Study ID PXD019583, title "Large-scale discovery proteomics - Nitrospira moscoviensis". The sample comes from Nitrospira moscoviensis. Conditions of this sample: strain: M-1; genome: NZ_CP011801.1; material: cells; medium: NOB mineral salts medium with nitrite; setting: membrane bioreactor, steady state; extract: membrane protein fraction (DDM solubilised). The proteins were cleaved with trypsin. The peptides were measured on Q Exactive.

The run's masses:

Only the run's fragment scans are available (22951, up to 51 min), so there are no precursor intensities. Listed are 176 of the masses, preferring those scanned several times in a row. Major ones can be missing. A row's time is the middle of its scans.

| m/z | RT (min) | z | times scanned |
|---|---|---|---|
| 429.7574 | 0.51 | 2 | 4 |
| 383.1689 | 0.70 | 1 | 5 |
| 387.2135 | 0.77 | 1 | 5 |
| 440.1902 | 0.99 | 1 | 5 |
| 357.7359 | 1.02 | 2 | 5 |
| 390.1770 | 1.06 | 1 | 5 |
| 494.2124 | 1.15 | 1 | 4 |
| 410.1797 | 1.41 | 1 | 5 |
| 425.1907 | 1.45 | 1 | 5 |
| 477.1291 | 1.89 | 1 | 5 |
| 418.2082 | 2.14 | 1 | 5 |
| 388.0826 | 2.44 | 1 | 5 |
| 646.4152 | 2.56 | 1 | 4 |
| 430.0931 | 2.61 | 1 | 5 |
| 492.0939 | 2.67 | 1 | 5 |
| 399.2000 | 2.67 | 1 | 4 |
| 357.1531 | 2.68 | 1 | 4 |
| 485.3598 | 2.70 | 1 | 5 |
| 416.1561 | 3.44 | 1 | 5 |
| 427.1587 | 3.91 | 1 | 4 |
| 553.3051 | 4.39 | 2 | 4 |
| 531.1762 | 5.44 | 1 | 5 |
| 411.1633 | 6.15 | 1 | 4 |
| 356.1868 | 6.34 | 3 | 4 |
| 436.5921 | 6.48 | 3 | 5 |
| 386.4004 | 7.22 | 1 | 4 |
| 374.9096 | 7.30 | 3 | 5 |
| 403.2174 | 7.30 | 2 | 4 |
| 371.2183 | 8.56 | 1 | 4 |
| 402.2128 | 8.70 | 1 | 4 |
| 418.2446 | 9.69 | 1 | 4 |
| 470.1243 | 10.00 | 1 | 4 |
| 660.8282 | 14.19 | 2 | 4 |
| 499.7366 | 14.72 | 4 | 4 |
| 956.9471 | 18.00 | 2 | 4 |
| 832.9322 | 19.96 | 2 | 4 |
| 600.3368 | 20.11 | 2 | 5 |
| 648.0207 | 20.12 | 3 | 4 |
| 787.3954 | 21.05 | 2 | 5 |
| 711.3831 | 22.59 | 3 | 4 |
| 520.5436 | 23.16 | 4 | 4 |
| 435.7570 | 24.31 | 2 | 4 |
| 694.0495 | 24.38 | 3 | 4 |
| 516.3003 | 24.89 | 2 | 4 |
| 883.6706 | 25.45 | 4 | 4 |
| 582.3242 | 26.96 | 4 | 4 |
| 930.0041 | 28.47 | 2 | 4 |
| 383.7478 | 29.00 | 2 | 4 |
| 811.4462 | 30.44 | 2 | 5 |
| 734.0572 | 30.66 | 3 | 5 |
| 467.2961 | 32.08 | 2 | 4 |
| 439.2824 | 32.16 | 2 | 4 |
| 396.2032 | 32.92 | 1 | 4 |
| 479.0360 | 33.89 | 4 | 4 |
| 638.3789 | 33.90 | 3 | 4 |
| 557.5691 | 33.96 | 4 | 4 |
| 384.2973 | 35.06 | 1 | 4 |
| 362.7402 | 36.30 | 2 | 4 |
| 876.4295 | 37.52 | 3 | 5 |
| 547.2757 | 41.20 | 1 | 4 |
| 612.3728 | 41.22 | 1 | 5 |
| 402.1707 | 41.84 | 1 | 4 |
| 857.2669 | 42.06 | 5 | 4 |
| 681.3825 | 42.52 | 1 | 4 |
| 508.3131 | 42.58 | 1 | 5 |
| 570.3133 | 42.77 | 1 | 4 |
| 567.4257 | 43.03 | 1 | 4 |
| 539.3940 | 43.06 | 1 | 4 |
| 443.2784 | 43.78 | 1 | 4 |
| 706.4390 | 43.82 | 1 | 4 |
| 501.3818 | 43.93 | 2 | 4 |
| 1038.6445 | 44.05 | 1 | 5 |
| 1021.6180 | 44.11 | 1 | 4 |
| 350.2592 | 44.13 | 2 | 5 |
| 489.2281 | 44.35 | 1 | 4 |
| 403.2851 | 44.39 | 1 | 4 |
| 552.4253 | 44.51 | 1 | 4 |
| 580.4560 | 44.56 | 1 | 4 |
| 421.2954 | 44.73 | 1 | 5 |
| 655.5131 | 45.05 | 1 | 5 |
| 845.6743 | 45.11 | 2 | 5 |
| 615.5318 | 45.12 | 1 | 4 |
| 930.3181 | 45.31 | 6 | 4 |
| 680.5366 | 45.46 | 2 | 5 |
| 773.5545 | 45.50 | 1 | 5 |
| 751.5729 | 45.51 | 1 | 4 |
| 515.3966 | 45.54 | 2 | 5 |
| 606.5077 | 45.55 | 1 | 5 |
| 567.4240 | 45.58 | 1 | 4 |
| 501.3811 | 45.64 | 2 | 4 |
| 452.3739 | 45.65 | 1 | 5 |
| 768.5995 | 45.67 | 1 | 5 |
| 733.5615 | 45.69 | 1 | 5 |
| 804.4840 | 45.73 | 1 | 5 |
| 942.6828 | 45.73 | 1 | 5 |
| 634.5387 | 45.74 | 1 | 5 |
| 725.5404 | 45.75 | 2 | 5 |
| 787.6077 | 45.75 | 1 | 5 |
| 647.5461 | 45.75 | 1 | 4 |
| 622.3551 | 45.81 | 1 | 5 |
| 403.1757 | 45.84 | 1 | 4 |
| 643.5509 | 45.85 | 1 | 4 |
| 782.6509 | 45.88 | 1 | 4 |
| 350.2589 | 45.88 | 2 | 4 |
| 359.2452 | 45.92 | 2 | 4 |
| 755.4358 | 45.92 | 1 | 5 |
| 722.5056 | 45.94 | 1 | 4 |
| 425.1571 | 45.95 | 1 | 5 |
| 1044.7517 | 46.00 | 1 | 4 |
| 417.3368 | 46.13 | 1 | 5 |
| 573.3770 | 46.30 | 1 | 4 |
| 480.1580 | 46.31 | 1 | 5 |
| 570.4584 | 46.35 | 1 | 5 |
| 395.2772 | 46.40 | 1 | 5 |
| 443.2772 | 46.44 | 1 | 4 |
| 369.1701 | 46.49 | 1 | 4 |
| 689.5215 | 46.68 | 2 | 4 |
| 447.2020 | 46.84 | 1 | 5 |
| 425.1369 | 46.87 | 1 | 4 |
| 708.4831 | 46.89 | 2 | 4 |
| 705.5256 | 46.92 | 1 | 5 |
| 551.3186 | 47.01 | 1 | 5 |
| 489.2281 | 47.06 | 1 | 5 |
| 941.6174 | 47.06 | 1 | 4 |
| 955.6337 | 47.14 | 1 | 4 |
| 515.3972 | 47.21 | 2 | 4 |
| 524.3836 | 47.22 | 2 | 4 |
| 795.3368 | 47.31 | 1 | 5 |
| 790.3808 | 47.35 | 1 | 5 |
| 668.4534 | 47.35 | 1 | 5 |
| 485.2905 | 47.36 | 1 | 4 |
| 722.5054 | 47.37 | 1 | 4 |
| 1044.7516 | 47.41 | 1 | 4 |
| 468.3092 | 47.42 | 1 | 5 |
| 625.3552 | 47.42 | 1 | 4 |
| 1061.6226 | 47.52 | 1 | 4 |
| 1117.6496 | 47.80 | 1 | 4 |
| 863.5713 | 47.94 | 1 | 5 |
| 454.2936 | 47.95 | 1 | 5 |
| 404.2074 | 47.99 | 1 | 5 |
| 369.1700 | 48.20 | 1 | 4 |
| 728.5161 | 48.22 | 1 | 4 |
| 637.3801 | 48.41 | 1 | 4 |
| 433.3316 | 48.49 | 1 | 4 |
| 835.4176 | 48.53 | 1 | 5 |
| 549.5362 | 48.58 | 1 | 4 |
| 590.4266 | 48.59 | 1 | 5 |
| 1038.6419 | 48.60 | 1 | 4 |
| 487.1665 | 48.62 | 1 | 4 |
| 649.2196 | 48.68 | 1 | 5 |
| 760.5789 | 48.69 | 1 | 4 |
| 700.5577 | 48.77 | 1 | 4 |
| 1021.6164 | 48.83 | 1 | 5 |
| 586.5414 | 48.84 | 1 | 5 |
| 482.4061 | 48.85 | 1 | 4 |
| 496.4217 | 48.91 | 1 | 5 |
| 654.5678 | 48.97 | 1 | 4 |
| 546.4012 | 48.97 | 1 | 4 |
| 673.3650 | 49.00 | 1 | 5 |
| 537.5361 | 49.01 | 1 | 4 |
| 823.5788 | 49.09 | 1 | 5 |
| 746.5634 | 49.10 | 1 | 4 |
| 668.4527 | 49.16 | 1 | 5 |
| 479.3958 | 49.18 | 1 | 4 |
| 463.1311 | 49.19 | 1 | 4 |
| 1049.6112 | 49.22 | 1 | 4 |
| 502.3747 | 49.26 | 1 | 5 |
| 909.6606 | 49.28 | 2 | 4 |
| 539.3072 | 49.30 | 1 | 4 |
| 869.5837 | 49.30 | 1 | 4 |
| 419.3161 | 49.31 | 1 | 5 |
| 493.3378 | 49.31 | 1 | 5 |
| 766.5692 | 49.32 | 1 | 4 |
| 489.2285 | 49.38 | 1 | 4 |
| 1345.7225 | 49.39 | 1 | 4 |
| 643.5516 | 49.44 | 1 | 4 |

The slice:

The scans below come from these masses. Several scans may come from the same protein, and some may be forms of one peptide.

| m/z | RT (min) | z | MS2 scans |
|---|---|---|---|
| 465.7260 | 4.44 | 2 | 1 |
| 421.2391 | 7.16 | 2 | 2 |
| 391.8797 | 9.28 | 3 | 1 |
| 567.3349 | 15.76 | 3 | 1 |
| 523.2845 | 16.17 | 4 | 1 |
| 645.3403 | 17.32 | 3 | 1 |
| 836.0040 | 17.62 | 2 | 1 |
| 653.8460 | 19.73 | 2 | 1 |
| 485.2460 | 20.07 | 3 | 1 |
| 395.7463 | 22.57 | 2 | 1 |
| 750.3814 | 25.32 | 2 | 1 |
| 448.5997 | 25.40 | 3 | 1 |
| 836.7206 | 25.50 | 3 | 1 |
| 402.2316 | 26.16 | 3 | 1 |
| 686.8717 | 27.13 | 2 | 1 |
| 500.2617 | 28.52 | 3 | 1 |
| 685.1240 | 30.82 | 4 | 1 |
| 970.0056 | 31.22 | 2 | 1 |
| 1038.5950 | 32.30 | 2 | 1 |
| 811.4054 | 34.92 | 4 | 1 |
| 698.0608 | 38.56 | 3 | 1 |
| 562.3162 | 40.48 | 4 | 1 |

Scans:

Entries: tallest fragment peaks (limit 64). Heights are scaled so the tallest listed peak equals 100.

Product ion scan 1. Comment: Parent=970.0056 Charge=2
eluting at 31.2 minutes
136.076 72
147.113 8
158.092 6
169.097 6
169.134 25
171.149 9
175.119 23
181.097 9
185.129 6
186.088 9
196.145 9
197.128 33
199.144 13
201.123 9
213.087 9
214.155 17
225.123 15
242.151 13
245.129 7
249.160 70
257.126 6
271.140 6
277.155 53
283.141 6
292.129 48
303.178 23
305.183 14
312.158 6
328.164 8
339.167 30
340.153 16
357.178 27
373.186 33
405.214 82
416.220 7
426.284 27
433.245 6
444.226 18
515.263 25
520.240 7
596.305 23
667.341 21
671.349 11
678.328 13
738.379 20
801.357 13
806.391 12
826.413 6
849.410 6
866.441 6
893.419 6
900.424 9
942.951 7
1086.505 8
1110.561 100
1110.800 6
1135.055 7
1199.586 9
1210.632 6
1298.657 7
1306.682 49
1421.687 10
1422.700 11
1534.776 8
Ranking:
- LYQIDPVPFQAAYQSAK: 99%
From: RND efflux system, membrane fusion protein (NITMOv2_0024, A0A0K2G6A9)
Peaks accounted for: 136.076 Imm-Y, 147.113 y1+, 169.134 int PV-CO, 197.128 int PV, 201.123 y2-NH3+, 213.087 int DP, 214.155 int QI-CO, 242.151 int QI, 245.129 int PF, 249.160 a2+, 271.140 int QAA, 277.155 b2+, 292.129 int YQ, 305.183 y3+, 312.158 int DPV, 357.178 int QID, 373.186 int PFQ, 405.214 b3+, 433.245 y4+, 444.226 int PFQA, 515.263 int PFQAA, 520.240 int YQID, 596.305 y5+, 667.341 y6+, 678.328 int PFQAAY, 738.379 y7+, 849.410 y8-NH3+, 866.441 y8+, 1110.561 y10+, 1306.682 y12+

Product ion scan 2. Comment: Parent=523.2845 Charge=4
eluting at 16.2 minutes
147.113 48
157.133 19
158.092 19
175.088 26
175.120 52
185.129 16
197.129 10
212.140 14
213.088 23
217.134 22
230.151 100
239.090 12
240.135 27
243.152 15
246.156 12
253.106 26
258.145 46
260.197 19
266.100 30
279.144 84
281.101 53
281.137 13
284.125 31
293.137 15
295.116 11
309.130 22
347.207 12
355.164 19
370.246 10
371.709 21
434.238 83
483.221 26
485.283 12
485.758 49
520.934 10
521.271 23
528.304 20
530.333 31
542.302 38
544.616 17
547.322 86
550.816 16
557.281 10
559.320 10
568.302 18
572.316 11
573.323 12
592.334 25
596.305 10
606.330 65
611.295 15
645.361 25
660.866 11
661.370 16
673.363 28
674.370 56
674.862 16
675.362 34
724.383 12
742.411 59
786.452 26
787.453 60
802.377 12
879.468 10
Ranking:
- RREDAIATGLQHPDAAQLK: 99%
From: RND efflux system, membrane fusion protein (NITMOv2_0024, A0A0K2G6A9)
Peaks accounted for: 147.113 y1+, 230.151 y4++, 260.197 y2+, 279.144 b4++, 284.125 int PDA, 355.164 int PDAA, 370.246 y3-H2O+, 371.709 y7++, 483.221 int PDAAQ, 485.758 b9++, 520.934 b14+++, 530.333 y5+, 542.302 b10++, 544.616 b15+++, 557.281 b4+, 596.305 int PDAAQL, 606.330 b11++, 611.295 b5-NH3+, 645.361 y6+, 674.862 b12++, 675.362 y13++, 724.383 b6-NH3+, 742.411 y7+, 879.468 y8+

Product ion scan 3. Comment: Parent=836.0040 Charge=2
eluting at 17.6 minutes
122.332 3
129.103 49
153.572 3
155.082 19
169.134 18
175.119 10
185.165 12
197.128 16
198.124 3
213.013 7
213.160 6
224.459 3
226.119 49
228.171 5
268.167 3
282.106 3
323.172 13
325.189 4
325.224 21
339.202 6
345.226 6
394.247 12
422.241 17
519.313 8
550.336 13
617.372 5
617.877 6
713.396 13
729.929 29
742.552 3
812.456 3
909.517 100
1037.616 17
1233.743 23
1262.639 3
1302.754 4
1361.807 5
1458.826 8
Ranking:
- LVPGAPVKPVPAAEAVR: 99%
From: RND efflux system, membrane fusion protein (NITMOv2_0024, A0A0K2G6A9)
Peaks accounted for: 155.082 int PG, 169.134 int VP-CO, 175.119 y1+, 185.165 a2+, 197.128 int VP, 213.160 b2+, 226.119 int PGA, 228.171 int VK, 268.167 int APV, 323.172 int PGAP, 325.189 int VPGA, 325.224 int PVK, 339.202 int VPAA, 345.226 y3+, 422.241 int PGAPV, 519.313 y10++, 550.336 int PGAPVK, 617.372 y12++, 617.877 y12++ iso1, 713.396 y7+, 729.929 y15++, 812.456 y8+, 909.517 y9+, 1037.616 y10+, 1233.743 y12+, 1361.807 y14+, 1458.826 y15+

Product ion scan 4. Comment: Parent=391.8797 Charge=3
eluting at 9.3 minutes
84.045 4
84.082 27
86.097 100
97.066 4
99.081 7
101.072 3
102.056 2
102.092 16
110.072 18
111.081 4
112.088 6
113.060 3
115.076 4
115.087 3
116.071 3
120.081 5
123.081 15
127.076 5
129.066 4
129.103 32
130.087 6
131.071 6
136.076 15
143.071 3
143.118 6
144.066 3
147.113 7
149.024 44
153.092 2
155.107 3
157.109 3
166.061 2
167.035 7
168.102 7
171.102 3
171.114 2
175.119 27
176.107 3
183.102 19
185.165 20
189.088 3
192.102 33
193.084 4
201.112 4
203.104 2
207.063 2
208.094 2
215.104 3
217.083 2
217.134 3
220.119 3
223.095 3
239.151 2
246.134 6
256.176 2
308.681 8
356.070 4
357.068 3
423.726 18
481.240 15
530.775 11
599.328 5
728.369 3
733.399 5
Ranking:
- IVDTEGRVER: 99%
From: Large ribosomal subunit protein bL31 (rpmE, A0A0K2G8I7)
Peaks accounted for: 84.045 Imm-E-H2O, 86.097 Imm-L/I, 102.056 Imm-E, 112.088 Imm-R-NH3, 157.109 y1-H2O+, 175.119 y1+, 185.165 a2+, 308.681 y5++, 423.726 y7++, 481.240 y8++, 530.775 y9++, 599.328 y5-NH3+, 728.369 y6-NH3+

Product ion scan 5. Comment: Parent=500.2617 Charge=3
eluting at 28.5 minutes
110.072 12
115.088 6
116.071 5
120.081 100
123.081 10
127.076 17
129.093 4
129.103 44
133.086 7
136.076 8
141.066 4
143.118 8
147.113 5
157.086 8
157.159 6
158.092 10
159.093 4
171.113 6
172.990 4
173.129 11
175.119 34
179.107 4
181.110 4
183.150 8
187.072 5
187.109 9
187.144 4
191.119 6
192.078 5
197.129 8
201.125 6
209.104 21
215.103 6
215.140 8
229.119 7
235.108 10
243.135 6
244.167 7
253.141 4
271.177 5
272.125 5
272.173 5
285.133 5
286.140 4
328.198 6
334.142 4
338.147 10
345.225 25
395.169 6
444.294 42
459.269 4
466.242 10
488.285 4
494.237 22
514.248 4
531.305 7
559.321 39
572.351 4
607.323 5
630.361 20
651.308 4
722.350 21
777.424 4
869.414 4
Ranking:
- AHEGVLDFADVGLR: 99%
From: RND efflux system, membrane fusion protein (NITMOv2_0024, A0A0K2G6A9)
Peaks accounted for: 110.072 Imm-H, 120.081 Imm-F, 143.118 int GL-CO, 158.092 y1-NH3+, 171.113 int GL, 175.119 y1+, 181.110 a2+, 187.072 int EG, 187.109 int DV-CO, 201.125 int LD-CO, 209.104 b2+, 215.103 int DV, 229.119 int LD, 271.177 y2-NH3+, 272.125 int DVG, 286.140 int EGV, 328.198 y3-NH3+, 334.142 int DFA, 338.147 b3+, 345.225 y3+, 395.169 b4+, 444.294 y4+, 466.242 a5+, 494.237 b5+, 559.321 y5+, 607.323 b6+, 630.361 y6+, 722.350 b7+, 777.424 y7+, 869.414 b8+

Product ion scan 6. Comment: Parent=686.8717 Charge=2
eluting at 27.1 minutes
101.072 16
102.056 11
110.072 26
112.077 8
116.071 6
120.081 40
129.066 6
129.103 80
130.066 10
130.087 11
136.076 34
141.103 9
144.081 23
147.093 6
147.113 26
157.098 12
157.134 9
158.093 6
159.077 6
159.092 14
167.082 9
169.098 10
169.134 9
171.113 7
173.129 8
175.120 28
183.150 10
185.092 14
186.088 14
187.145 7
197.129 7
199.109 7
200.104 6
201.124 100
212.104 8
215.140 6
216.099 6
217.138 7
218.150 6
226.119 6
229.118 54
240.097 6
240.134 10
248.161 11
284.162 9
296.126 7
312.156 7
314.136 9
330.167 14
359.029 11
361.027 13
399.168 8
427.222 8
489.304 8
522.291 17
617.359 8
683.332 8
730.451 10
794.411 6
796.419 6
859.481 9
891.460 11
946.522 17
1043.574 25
Ranking:
- DLTPSELQQLTK: 99%
From: Uncharacterized protein (NITMOv2_1184, A0A0K2G9I3)
Peaks accounted for: 101.072 Imm-Q, 102.056 Imm-E, 129.103 y1-H2O+, 130.087 y1-NH3+, 147.113 y1+, 201.124 a2+, 229.118 b2+, 248.161 y2+, 296.126 int PSE-H2O, 312.156 b3-H2O+, 314.136 int PSE, 330.167 b3+, 427.222 b4+, 489.304 y4+, 522.291 y9++, 617.359 y5+, 730.451 y6+, 946.522 y8+, 1043.574 y9+

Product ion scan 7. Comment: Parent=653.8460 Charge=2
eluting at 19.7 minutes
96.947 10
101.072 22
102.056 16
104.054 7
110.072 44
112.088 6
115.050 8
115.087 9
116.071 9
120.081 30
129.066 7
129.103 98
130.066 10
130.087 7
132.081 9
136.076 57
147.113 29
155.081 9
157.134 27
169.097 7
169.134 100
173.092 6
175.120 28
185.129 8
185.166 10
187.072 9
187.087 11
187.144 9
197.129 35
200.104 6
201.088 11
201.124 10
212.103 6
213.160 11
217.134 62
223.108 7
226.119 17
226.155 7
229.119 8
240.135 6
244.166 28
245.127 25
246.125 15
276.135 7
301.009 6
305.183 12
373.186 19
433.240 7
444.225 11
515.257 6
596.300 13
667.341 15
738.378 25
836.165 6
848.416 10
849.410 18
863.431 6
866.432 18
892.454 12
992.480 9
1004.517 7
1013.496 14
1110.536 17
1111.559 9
Relative to scan 1, this peptide measures about 632.32 Da lighter. Recurring here: that scan's y1+, y3+, y4+, y5+, y6+, y7+, y8+ and y10+.
Ranking:
- PVPFQAAYQSAK: 99%
From: RND efflux system, membrane fusion protein (NITMOv2_0024, A0A0K2G6A9)
Peaks accounted for: 101.072 Imm-Q, 120.081 Imm-F, 129.103 y1-H2O+, 130.087 y1-NH3+, 136.076 Imm-Y, 147.113 y1+, 169.134 a2+, 197.129 b2+, 201.124 y2-NH3+, 305.183 y3+, 373.186 int PFQ, 433.240 y4+, 444.225 int PFQA, 515.257 int PFQAA, 596.300 y5+, 667.341 y6+, 738.378 y7+, 848.416 y8-H2O+, 849.410 y8-NH3+, 866.432 y8+, 1013.496 y9+, 1110.536 y10+

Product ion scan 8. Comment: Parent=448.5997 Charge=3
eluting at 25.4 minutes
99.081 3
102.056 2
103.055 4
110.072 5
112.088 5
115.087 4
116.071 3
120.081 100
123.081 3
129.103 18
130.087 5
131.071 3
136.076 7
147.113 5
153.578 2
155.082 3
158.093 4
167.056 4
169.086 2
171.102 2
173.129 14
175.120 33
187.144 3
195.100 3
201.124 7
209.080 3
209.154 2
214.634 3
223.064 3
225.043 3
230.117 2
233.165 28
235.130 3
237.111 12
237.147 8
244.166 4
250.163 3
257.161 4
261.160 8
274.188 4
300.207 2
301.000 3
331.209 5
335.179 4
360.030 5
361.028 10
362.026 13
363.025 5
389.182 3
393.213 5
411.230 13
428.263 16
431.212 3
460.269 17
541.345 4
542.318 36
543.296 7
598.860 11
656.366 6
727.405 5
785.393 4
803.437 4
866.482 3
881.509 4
Ranking:
- FLSLRGEIPGVR: 99%
From: 30S ribosomal protein S14 type Z (rpsZ, A0A0K2GAL3)
Peaks accounted for: 102.056 Imm-E, 112.088 Imm-R-NH3, 120.081 Imm-F, 155.082 int PG, 158.093 y1-NH3+, 173.129 int LS-CO, 175.120 y1+, 201.124 int LS, 214.634 y4++, 233.165 a2+, 257.161 y2-NH3+, 261.160 b2+, 274.188 y2+, 331.209 y3+, 411.230 y4-NH3+, 428.263 y4+, 541.345 y5+, 542.318 y10++, 598.860 y11++, 727.405 y7+, 803.437 b7+, 866.482 y8-NH3+

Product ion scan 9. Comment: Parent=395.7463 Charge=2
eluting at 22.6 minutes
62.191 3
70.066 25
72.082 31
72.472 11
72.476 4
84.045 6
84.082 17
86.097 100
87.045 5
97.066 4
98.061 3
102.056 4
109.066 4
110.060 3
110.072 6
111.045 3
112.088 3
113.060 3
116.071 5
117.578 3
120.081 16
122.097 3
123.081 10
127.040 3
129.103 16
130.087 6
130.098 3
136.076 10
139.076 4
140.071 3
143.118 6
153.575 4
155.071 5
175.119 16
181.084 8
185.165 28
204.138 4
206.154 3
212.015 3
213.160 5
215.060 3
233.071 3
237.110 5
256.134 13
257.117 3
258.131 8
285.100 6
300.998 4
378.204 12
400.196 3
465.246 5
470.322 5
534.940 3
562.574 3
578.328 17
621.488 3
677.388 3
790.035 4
Ranking: no reliable match

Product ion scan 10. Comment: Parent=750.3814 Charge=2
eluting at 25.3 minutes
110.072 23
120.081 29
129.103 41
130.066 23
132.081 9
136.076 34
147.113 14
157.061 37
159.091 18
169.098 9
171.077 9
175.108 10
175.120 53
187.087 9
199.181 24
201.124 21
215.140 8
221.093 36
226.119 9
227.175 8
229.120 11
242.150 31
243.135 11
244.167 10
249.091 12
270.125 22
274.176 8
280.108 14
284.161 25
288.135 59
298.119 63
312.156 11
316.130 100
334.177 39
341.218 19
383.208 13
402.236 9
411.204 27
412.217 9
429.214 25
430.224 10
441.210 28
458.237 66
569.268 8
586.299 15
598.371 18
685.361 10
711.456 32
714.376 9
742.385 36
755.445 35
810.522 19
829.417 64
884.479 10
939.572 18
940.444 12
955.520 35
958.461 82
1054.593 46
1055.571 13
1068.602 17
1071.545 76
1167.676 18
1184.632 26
Ranking:
- EWIIESGVQPGER: 99%
From: RND efflux system, membrane fusion protein (NITMOv2_0024, A0A0K2G6A9)
Peaks accounted for: 159.091 Imm-W, 175.120 y1+, 199.181 int II-CO, 215.140 int IE-CO, 226.119 int QP, 227.175 int II, 243.135 int IE, 288.135 a2+, 298.119 b2-H2O+, 316.130 b2+, 334.177 y6-H2O++, 411.204 b3-H2O+, 429.214 b3+, 441.210 y4-NH3+, 458.237 y4+, 569.268 y5-NH3+, 586.299 y5+, 685.361 y6+, 742.385 y7+, 829.417 y8+, 940.444 y9-H2O+, 958.461 y9+, 1071.545 y10+, 1184.632 y11+
Looks chimeric with: YGLIDEVITRPPK/2 at m/z 750.93, with 147.113 y1+, 221.093 b2+, 244.167 y2+, 341.218 y3+, 598.371 y5+, 711.456 y6+, 810.522 y7+, 1054.593 y9+, 1167.676 y10+

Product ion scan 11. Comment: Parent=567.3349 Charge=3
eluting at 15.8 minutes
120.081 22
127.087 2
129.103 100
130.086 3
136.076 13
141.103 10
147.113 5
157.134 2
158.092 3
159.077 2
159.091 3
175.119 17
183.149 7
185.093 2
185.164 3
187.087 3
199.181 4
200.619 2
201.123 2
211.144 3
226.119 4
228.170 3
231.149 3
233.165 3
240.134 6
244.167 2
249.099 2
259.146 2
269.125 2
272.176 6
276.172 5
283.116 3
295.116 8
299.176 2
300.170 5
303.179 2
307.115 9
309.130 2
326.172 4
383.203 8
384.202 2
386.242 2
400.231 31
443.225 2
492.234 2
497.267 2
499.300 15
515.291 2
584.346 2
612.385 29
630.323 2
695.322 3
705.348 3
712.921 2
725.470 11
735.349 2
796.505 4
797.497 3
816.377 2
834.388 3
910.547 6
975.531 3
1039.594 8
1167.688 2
Ranking:
- FKGTVKENAILVPQR: 98%
From: RND efflux system, membrane fusion protein (NITMOv2_0024, A0A0K2G6A9)
Peaks accounted for: 120.081 Imm-F, 158.092 y1-NH3+, 159.077 int GT, 175.119 y1+, 200.619 y3++, 201.123 int TV, 226.119 int PQ, 228.170 int VK, 259.146 b2-NH3+, 276.172 b2+, 303.179 y2+, 383.203 y3-NH3+, 386.242 int KGTV, 400.231 y3+, 443.225 int KENA, 499.300 y4+, 584.346 y10++, 612.385 y5+, 712.921 y13++, 725.470 y6+, 796.505 y7+, 910.547 y8+, 975.531 b9+, 1039.594 y9+, 1167.688 y10+

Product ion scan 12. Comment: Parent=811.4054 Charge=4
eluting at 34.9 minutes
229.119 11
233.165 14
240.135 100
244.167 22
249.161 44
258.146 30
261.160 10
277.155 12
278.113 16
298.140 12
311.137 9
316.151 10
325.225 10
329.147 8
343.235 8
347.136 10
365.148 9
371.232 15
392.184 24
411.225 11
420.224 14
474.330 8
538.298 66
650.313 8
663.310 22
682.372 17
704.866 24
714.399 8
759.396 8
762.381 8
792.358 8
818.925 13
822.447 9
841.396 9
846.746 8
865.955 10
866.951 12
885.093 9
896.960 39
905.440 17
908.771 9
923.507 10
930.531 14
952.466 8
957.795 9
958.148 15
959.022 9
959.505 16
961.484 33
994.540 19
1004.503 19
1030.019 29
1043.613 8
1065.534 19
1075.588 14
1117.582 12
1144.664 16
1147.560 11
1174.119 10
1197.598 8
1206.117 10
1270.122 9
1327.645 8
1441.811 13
Ranking:
- GTVIFADGSTYAHEGVLDFADVGLRTETGSR picked at isotope +1: 99%
From: RND efflux system, membrane fusion protein (NITMOv2_0024, A0A0K2G6A9)
Peaks accounted for: 229.119 int LD, 233.165 int IF-CO, 240.135 b3-H2O+, 258.146 b3+, 261.160 int IF, 343.235 a4+, 371.232 b4+, 420.224 y4+, 538.298 y10++, 650.313 y6+, 704.866 y13++, 762.381 y14++, 818.925 y15++, 846.746 y24+++, 885.093 y25+++, 896.960 y17++, 908.771 y26+++, 957.795 y27+++, 959.505 y9-NH3+, 961.484 y18++, 1030.019 y19++, 1065.534 y20++, 1075.588 y10+, 1197.598 y22++

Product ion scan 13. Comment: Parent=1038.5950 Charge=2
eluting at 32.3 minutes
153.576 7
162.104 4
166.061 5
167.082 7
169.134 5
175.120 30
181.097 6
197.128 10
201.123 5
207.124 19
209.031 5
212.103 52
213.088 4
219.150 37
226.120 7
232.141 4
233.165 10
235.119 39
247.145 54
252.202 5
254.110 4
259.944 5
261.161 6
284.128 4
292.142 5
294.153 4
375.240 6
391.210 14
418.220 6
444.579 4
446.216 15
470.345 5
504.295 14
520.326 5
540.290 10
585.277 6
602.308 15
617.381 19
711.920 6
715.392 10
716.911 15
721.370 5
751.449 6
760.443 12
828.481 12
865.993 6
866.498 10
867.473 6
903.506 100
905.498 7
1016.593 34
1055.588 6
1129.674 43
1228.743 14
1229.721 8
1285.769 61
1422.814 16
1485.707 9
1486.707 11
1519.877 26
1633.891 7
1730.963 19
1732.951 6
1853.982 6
Ranking:
- FVVPNPHGVLLPGQFVTVR: 99%
From: RND efflux system, membrane fusion protein (NITMOv2_0024, A0A0K2G6A9)
Peaks accounted for: 169.134 int VP-CO, 175.120 y1+, 197.128 int VP, 201.123 int VT, 207.124 int PH-CO, 212.103 int PN, 219.150 a2+, 235.119 int PH, 247.145 b2+, 292.142 int PHG, 375.240 y3+, 391.210 int PHGV, 446.216 int PNPH, 504.295 int PHGVL, 540.290 b5-NH3+, 602.308 int PNPHGV, 617.381 int PHGVLL, 711.920 y13++, 760.443 y14++, 865.993 y16++, 866.498 y16++ iso1, 903.506 y8+, 1016.593 y9+, 1129.674 y10+, 1228.743 y11+, 1285.769 y12+, 1422.814 y13+, 1519.877 y14+, 1730.963 y16+

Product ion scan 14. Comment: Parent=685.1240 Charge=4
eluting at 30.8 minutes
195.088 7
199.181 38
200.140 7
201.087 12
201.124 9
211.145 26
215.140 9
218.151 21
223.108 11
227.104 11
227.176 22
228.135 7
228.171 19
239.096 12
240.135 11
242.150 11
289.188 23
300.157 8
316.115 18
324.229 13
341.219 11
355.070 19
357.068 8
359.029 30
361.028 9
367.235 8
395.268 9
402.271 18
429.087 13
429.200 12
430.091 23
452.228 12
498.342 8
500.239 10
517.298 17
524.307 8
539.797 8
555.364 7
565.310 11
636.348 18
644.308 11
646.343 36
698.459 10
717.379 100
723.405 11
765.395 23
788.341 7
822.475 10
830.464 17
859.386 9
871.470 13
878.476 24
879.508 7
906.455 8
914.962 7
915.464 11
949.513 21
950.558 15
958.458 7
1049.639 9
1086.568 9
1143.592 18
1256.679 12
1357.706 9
Ranking:
- VKPLLAEQAVSQKDVDDAIAEDLAAK: 90%
From: RND efflux system, membrane fusion protein (NITMOv2_0024, A0A0K2G6A9)
Peaks accounted for: 200.140 y2-H2O+, 201.124 y2-NH3+, 211.145 b2-NH3+, 218.151 y2+, 228.171 b2+, 289.188 y3+, 300.157 int DAI, 316.115 int AED, 324.229 int PLL, 367.235 b7-H2O++, 395.268 int PLLA, 402.271 y4+, 429.200 int IAED, 517.298 y5+, 524.307 int PLLAE, 646.343 y6+, 717.379 y7+, 830.464 y8+, 950.558 b9+, 1049.639 b10+

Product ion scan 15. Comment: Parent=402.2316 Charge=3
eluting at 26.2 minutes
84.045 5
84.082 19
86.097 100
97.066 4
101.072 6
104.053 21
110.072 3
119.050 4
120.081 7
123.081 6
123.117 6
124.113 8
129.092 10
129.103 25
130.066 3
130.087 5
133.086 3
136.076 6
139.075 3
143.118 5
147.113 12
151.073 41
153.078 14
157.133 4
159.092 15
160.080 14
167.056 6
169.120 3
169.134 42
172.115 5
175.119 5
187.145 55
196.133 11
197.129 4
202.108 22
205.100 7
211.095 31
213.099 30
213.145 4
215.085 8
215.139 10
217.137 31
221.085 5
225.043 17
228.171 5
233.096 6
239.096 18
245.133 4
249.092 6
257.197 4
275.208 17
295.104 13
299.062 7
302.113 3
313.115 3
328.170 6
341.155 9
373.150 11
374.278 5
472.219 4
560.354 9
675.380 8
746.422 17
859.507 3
Ranking:
- IMTLADWVKK: 99%
From: Pyruvate:ferredoxin oxidoreductase delta subunit (PorD) (porD, A0A0K2G8I3)
Peaks accounted for: 84.082 Imm-K-NH3, 86.097 Imm-L/I, 104.053 Imm-M, 129.103 y1-H2O+, 130.087 y1-NH3+, 147.113 y1+, 159.092 Imm-W, 217.137 a2+, 245.133 b2+, 257.197 y2-H2O+, 275.208 y2+, 328.170 b3-H2O+, 373.150 int ADW, 374.278 y3+, 472.219 int ADWV, 560.354 y4+, 675.380 y5+, 746.422 y6+, 859.507 y7+

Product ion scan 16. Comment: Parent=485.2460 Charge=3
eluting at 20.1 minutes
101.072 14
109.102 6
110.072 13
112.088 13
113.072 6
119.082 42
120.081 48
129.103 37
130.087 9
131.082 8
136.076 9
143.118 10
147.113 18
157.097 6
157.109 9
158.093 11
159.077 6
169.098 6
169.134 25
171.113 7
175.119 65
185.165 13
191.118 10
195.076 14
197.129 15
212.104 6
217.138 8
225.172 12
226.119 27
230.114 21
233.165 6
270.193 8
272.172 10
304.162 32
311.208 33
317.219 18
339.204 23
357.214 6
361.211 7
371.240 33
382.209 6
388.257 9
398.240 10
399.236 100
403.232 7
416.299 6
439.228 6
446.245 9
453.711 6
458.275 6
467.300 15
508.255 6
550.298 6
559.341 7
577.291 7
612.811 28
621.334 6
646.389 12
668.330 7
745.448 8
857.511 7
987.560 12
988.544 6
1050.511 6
Ranking:
- TQAFDRNAFLDR: 99%
From: Uncharacterized protein (NITMOv2_1768, A0A0K2GB67)
Peaks accounted for: 101.072 Imm-Q, 112.088 Imm-R-NH3, 120.081 Imm-F, 157.109 y1-H2O+, 158.093 y1-NH3+, 175.119 y1+, 212.104 b2-H2O+, 230.114 b2+, 403.232 y3+, 446.245 y7++, 550.298 y4+, 577.291 y9++, 612.811 y10++, 621.334 y5+, 668.330 y11-NH3++

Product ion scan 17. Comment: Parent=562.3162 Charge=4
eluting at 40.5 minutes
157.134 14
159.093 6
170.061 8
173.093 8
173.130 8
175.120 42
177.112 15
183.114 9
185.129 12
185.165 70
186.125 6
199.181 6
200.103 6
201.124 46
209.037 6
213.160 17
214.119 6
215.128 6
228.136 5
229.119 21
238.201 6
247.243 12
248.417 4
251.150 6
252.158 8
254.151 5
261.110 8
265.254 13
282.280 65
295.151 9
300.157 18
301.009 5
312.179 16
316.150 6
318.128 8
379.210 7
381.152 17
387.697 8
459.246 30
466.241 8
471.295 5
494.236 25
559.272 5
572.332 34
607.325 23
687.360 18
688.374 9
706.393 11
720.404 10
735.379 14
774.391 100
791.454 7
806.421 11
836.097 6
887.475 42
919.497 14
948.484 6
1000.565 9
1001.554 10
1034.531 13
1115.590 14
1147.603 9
Ranking:
- VLDQHLLQALDLLSDLFHR: 99%
From: Putative zinc protease YmxG (ymxG, A0A0K2GIT6)
Peaks accounted for: 157.134 int AL-CO, 173.130 int LS-CO, 175.120 y1+, 183.114 int LS-H2O, 185.129 int AL, 185.165 a2+, 200.103 int QA, 201.124 int LS, 213.160 b2+, 229.119 int LD, 251.150 int HL, 295.151 y2-NH3+, 300.157 int ALD, 312.179 y2+, 316.150 int LSD, 379.210 int QHL, 381.152 int DQH, 387.697 y6++, 459.246 y3+, 494.236 int LDQH, 572.332 y4+, 687.360 y5+, 688.374 b6-H2O+, 706.393 b6+, 774.391 y6+, 887.475 y7+, 1000.565 y8+, 1001.554 b9-NH3+, 1115.590 y9+

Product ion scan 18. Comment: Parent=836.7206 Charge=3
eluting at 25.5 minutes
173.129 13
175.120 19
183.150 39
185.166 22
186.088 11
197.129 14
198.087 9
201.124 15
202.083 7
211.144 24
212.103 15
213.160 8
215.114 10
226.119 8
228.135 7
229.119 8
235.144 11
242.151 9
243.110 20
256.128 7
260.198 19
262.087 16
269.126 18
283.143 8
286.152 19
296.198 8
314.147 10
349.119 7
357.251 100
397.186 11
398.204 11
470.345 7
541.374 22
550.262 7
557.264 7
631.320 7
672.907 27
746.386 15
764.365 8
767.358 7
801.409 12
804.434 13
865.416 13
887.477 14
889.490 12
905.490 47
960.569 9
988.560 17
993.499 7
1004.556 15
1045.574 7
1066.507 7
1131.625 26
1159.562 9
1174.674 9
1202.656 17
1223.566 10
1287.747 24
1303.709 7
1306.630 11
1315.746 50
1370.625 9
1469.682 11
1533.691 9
Ranking:
- AGGGAM[Oxidation]NSLTVYFDDKTNM[Oxidation]DQLK: 90%
From: Uncharacterized protein (NITMOv2_1768, A0A0K2GB67)
Peaks accounted for: 186.088 b3+, 215.114 a4+, 243.110 b4+, 260.198 y2+, 286.152 a5+, 314.147 b5+, 397.186 b6-CH4SO+, 764.365 y6+, 767.358 y12++, 801.409 y7-CH4SO+, 865.416 y7+, 993.499 y8+, 1159.562 y10-CH4SO+, 1223.566 y10+, 1306.630 y11-CH4SO+, 1370.625 y11+, 1533.691 y12+
Looks chimeric with: VLDGPAPRPLDALPIK/2 at m/z 836.50, with 213.160 b2+, 357.251 y3+, 541.374 y5+, 1131.625 b11+, 1202.656 b12+, 1315.746 b13+

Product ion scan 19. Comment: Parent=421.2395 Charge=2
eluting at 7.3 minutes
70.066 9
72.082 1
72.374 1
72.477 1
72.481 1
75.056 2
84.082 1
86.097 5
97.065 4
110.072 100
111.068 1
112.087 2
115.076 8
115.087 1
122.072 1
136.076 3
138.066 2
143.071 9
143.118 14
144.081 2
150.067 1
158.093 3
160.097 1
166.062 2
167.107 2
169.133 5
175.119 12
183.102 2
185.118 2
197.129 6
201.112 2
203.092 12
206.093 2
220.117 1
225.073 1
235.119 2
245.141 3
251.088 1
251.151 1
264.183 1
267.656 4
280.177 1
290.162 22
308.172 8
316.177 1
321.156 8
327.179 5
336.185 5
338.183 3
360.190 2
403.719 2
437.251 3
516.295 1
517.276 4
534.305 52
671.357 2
Ranking:
- GIHPVYR: 99%
From: Large ribosomal subunit protein bL31 (rpmE, A0A0K2G8I7)
Peaks accounted for: 70.066 Imm-P, 72.082 Imm-V, 86.097 Imm-L/I, 110.072 Imm-H, 112.087 Imm-R-NH3, 136.076 Imm-Y, 143.118 a2+, 158.093 y1-NH3+, 169.133 int PV-CO, 175.119 y1+, 197.129 int PV, 235.119 int HP, 251.151 int IH, 267.656 y4++, 280.177 a3+, 290.162 b3-H2O+, 308.172 b3+, 321.156 y2-NH3+, 336.185 y5++, 338.183 y2+, 360.190 int PVY, 437.251 y3+, 516.295 y4-H2O+, 517.276 y4-NH3+, 534.305 y4+, 671.357 y5+

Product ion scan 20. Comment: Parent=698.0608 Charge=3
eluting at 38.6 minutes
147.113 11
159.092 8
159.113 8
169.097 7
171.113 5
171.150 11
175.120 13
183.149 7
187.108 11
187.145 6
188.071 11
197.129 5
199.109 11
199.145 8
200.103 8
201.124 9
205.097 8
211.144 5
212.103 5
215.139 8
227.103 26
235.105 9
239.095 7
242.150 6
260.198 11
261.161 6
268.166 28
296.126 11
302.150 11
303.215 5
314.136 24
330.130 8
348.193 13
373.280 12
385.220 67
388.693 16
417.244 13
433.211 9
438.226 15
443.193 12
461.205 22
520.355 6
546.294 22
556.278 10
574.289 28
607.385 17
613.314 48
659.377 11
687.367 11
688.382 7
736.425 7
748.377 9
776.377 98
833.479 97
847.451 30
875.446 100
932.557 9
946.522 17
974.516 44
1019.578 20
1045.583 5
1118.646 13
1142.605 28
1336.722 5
Ranking:
- RIDPMYVVVSVPESFLLK: 99%
From: RND efflux system, membrane fusion protein (NITMOv2_0024, A0A0K2G6A9)
Peaks accounted for: 147.113 y1+, 159.113 int VS-CO, 169.097 int VS-H2O, 171.150 int VV-CO, 187.108 int VS, 187.145 y3++, 197.129 int VP, 199.109 int PE-CO, 199.145 int VV, 227.103 int PE, 260.198 y2+, 261.161 int FL, 296.126 int PES-H2O, 314.136 int PES, 348.193 int SFL, 373.280 y3+, 385.220 b3+, 388.693 b6++, 417.244 y7++, 438.226 b7++, 461.205 int PESF, 520.355 y4+, 574.289 int PESFL, 607.385 y5+, 613.314 b5+, 736.425 y6+, 776.377 b6+, 833.479 y7+, 847.451 a7+, 875.446 b7+, 946.522 a8+, 974.516 b8+, 1019.578 y9+, 1118.646 y10+, 1142.605 b10-H2O+

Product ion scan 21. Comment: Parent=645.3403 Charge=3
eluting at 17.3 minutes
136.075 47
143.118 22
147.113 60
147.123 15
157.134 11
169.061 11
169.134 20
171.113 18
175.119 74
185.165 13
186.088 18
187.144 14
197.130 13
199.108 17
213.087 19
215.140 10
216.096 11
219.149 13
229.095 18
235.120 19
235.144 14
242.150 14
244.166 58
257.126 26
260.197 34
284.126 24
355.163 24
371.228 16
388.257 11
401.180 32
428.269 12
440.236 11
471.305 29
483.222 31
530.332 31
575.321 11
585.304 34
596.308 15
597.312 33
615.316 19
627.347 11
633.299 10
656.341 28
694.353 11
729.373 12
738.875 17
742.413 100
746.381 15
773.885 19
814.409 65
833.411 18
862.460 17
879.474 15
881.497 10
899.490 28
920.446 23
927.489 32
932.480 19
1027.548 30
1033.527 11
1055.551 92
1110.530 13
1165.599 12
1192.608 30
Against scan 2, this peptide measures about 156.11 Da lighter. The peaks in common include scan 2's y1+, y2+, y5+, y7+ and y8+. Shifted by that mass: that scan's b4+ to 401.180 (b3+ here).
Ranking:
- REDAIATGLQHPDAAQLK: 99%
From: RND efflux system, membrane fusion protein (NITMOv2_0024, A0A0K2G6A9)
Peaks accounted for: 143.118 int GL-CO, 147.113 y1+, 171.113 int GL, 213.087 int PD, 235.120 int HP, 242.150 int LQ, 260.197 y2+, 284.126 int PDA, 355.163 int PDAA, 371.228 y3-NH3+, 388.257 y3+, 401.180 b3+, 440.236 y8++, 483.222 int PDAAQ, 530.332 y5+, 585.304 b5+, 596.308 int PDAAQL, 627.347 y6-H2O+, 656.341 b6+, 729.373 b14-H2O++, 742.413 y7+, 773.885 b15++, 814.409 b8+, 879.474 y8+, 927.489 b9+, 1055.551 b10+, 1192.608 b11+

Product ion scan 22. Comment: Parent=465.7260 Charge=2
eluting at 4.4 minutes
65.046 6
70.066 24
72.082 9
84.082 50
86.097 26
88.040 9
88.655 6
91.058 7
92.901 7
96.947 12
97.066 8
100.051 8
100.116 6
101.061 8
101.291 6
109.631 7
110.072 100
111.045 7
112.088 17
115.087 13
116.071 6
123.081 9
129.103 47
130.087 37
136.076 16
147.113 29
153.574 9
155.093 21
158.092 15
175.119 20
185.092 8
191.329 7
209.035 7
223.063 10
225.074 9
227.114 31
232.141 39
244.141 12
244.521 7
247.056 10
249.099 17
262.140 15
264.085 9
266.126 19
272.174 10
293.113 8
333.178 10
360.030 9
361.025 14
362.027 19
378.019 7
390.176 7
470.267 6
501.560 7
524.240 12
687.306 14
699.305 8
Ranking:
- SRYYEGR: 95%
From: RND efflux system, membrane fusion protein (NITMOv2_0024, A0A0K2G6A9)
Peaks accounted for: 112.088 Imm-R-NH3, 136.076 Imm-Y, 158.092 y1-NH3+, 175.119 y1+, 227.114 b2-NH3+, 232.141 y2+, 244.141 b2+, 390.176 b3-NH3+, 524.240 y4+, 687.306 y5+, 699.305 b5+

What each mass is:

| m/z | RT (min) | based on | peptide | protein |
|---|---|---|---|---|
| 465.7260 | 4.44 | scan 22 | SRYYEGR | RND efflux system, membrane fusion protein (A0A0K2G6A9) |
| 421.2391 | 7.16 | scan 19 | GIHPVYR | rpmE |
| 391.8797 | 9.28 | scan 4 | IVDTEGRVER | rpmE |
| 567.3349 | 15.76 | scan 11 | FKGTVKENAILVPQR | RND efflux system, membrane fusion protein (A0A0K2G6A9) |
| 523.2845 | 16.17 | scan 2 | RREDAIATGLQHPDAAQLK | RND efflux system, membrane fusion protein (A0A0K2G6A9) |
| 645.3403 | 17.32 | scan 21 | REDAIATGLQHPDAAQLK | RND efflux system, membrane fusion protein (A0A0K2G6A9) |
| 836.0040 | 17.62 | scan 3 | LVPGAPVKPVPAAEAVR | RND efflux system, membrane fusion protein (A0A0K2G6A9) |
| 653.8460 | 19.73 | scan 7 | PVPFQAAYQSAK | RND efflux system, membrane fusion protein (A0A0K2G6A9) |
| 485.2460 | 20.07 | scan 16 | TQAFDRNAFLDR | Uncharacterized protein (A0A0K2GB67) |
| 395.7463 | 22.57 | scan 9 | no label | - |
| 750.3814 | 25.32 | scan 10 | EWIIESGVQPGER | RND efflux system, membrane fusion protein (A0A0K2G6A9) |
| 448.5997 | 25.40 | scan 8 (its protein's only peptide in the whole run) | FLSLRGEIPGVR | rpsZ (rests on one peptide) |
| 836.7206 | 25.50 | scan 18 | AGGGAM[Oxidation]NSLTVYFDDKTNM[Oxidation]DQLK | Uncharacterized protein (A0A0K2GB67) |
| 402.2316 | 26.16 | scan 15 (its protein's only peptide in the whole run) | IMTLADWVKK | porD (rests on one peptide) |
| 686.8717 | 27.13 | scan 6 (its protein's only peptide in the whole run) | DLTPSELQQLTK | Uncharacterized protein (A0A0K2G9I3) (rests on one peptide) |
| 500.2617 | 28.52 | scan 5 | AHEGVLDFADVGLR | RND efflux system, membrane fusion protein (A0A0K2G6A9) |
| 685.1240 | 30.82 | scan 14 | VKPLLAEQAVSQKDVDDAIAEDLAAK | RND efflux system, membrane fusion protein (A0A0K2G6A9) |
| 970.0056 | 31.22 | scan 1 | LYQIDPVPFQAAYQSAK | RND efflux system, membrane fusion protein (A0A0K2G6A9) |
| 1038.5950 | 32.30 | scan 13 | FVVPNPHGVLLPGQFVTVR | RND efflux system, membrane fusion protein (A0A0K2G6A9) |
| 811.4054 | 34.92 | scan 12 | GTVIFADGSTYAHEGVLDFADVGLRTETGSR picked at isotope +1 | RND efflux system, membrane fusion protein (A0A0K2G6A9) |
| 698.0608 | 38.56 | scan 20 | RIDPMYVVVSVPESFLLK | RND efflux system, membrane fusion protein (A0A0K2G6A9) |
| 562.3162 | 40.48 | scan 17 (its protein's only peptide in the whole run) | VLDQHLLQALDLLSDLFHR | ymxG (rests on one peptide) |

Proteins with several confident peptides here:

- Scans 1, 2, 3, 5, 7, 10, 11, 12, 13, 14, 20, 21 and 22: 13 peptides of RND efflux system, membrane fusion protein (NITMOv2_0024, A0A0K2G6A9). These scans cover residues 98-114, 134-159, 192-198, 212-279, 283-316, 350-362 and 371-387 of its 415 residues.
- Scans 4 and 19: 2 peptides of Large ribosomal subunit protein bL31 (rpmE, A0A0K2G8I7). These scans cover residues 4-10 and 49-58 of its 68 residues.
- Scans 16 and 18: 2 peptides of Uncharacterized protein (NITMOv2_1768, A0A0K2GB67). These scans cover residues 51-62 and 97-119 of its 248 residues.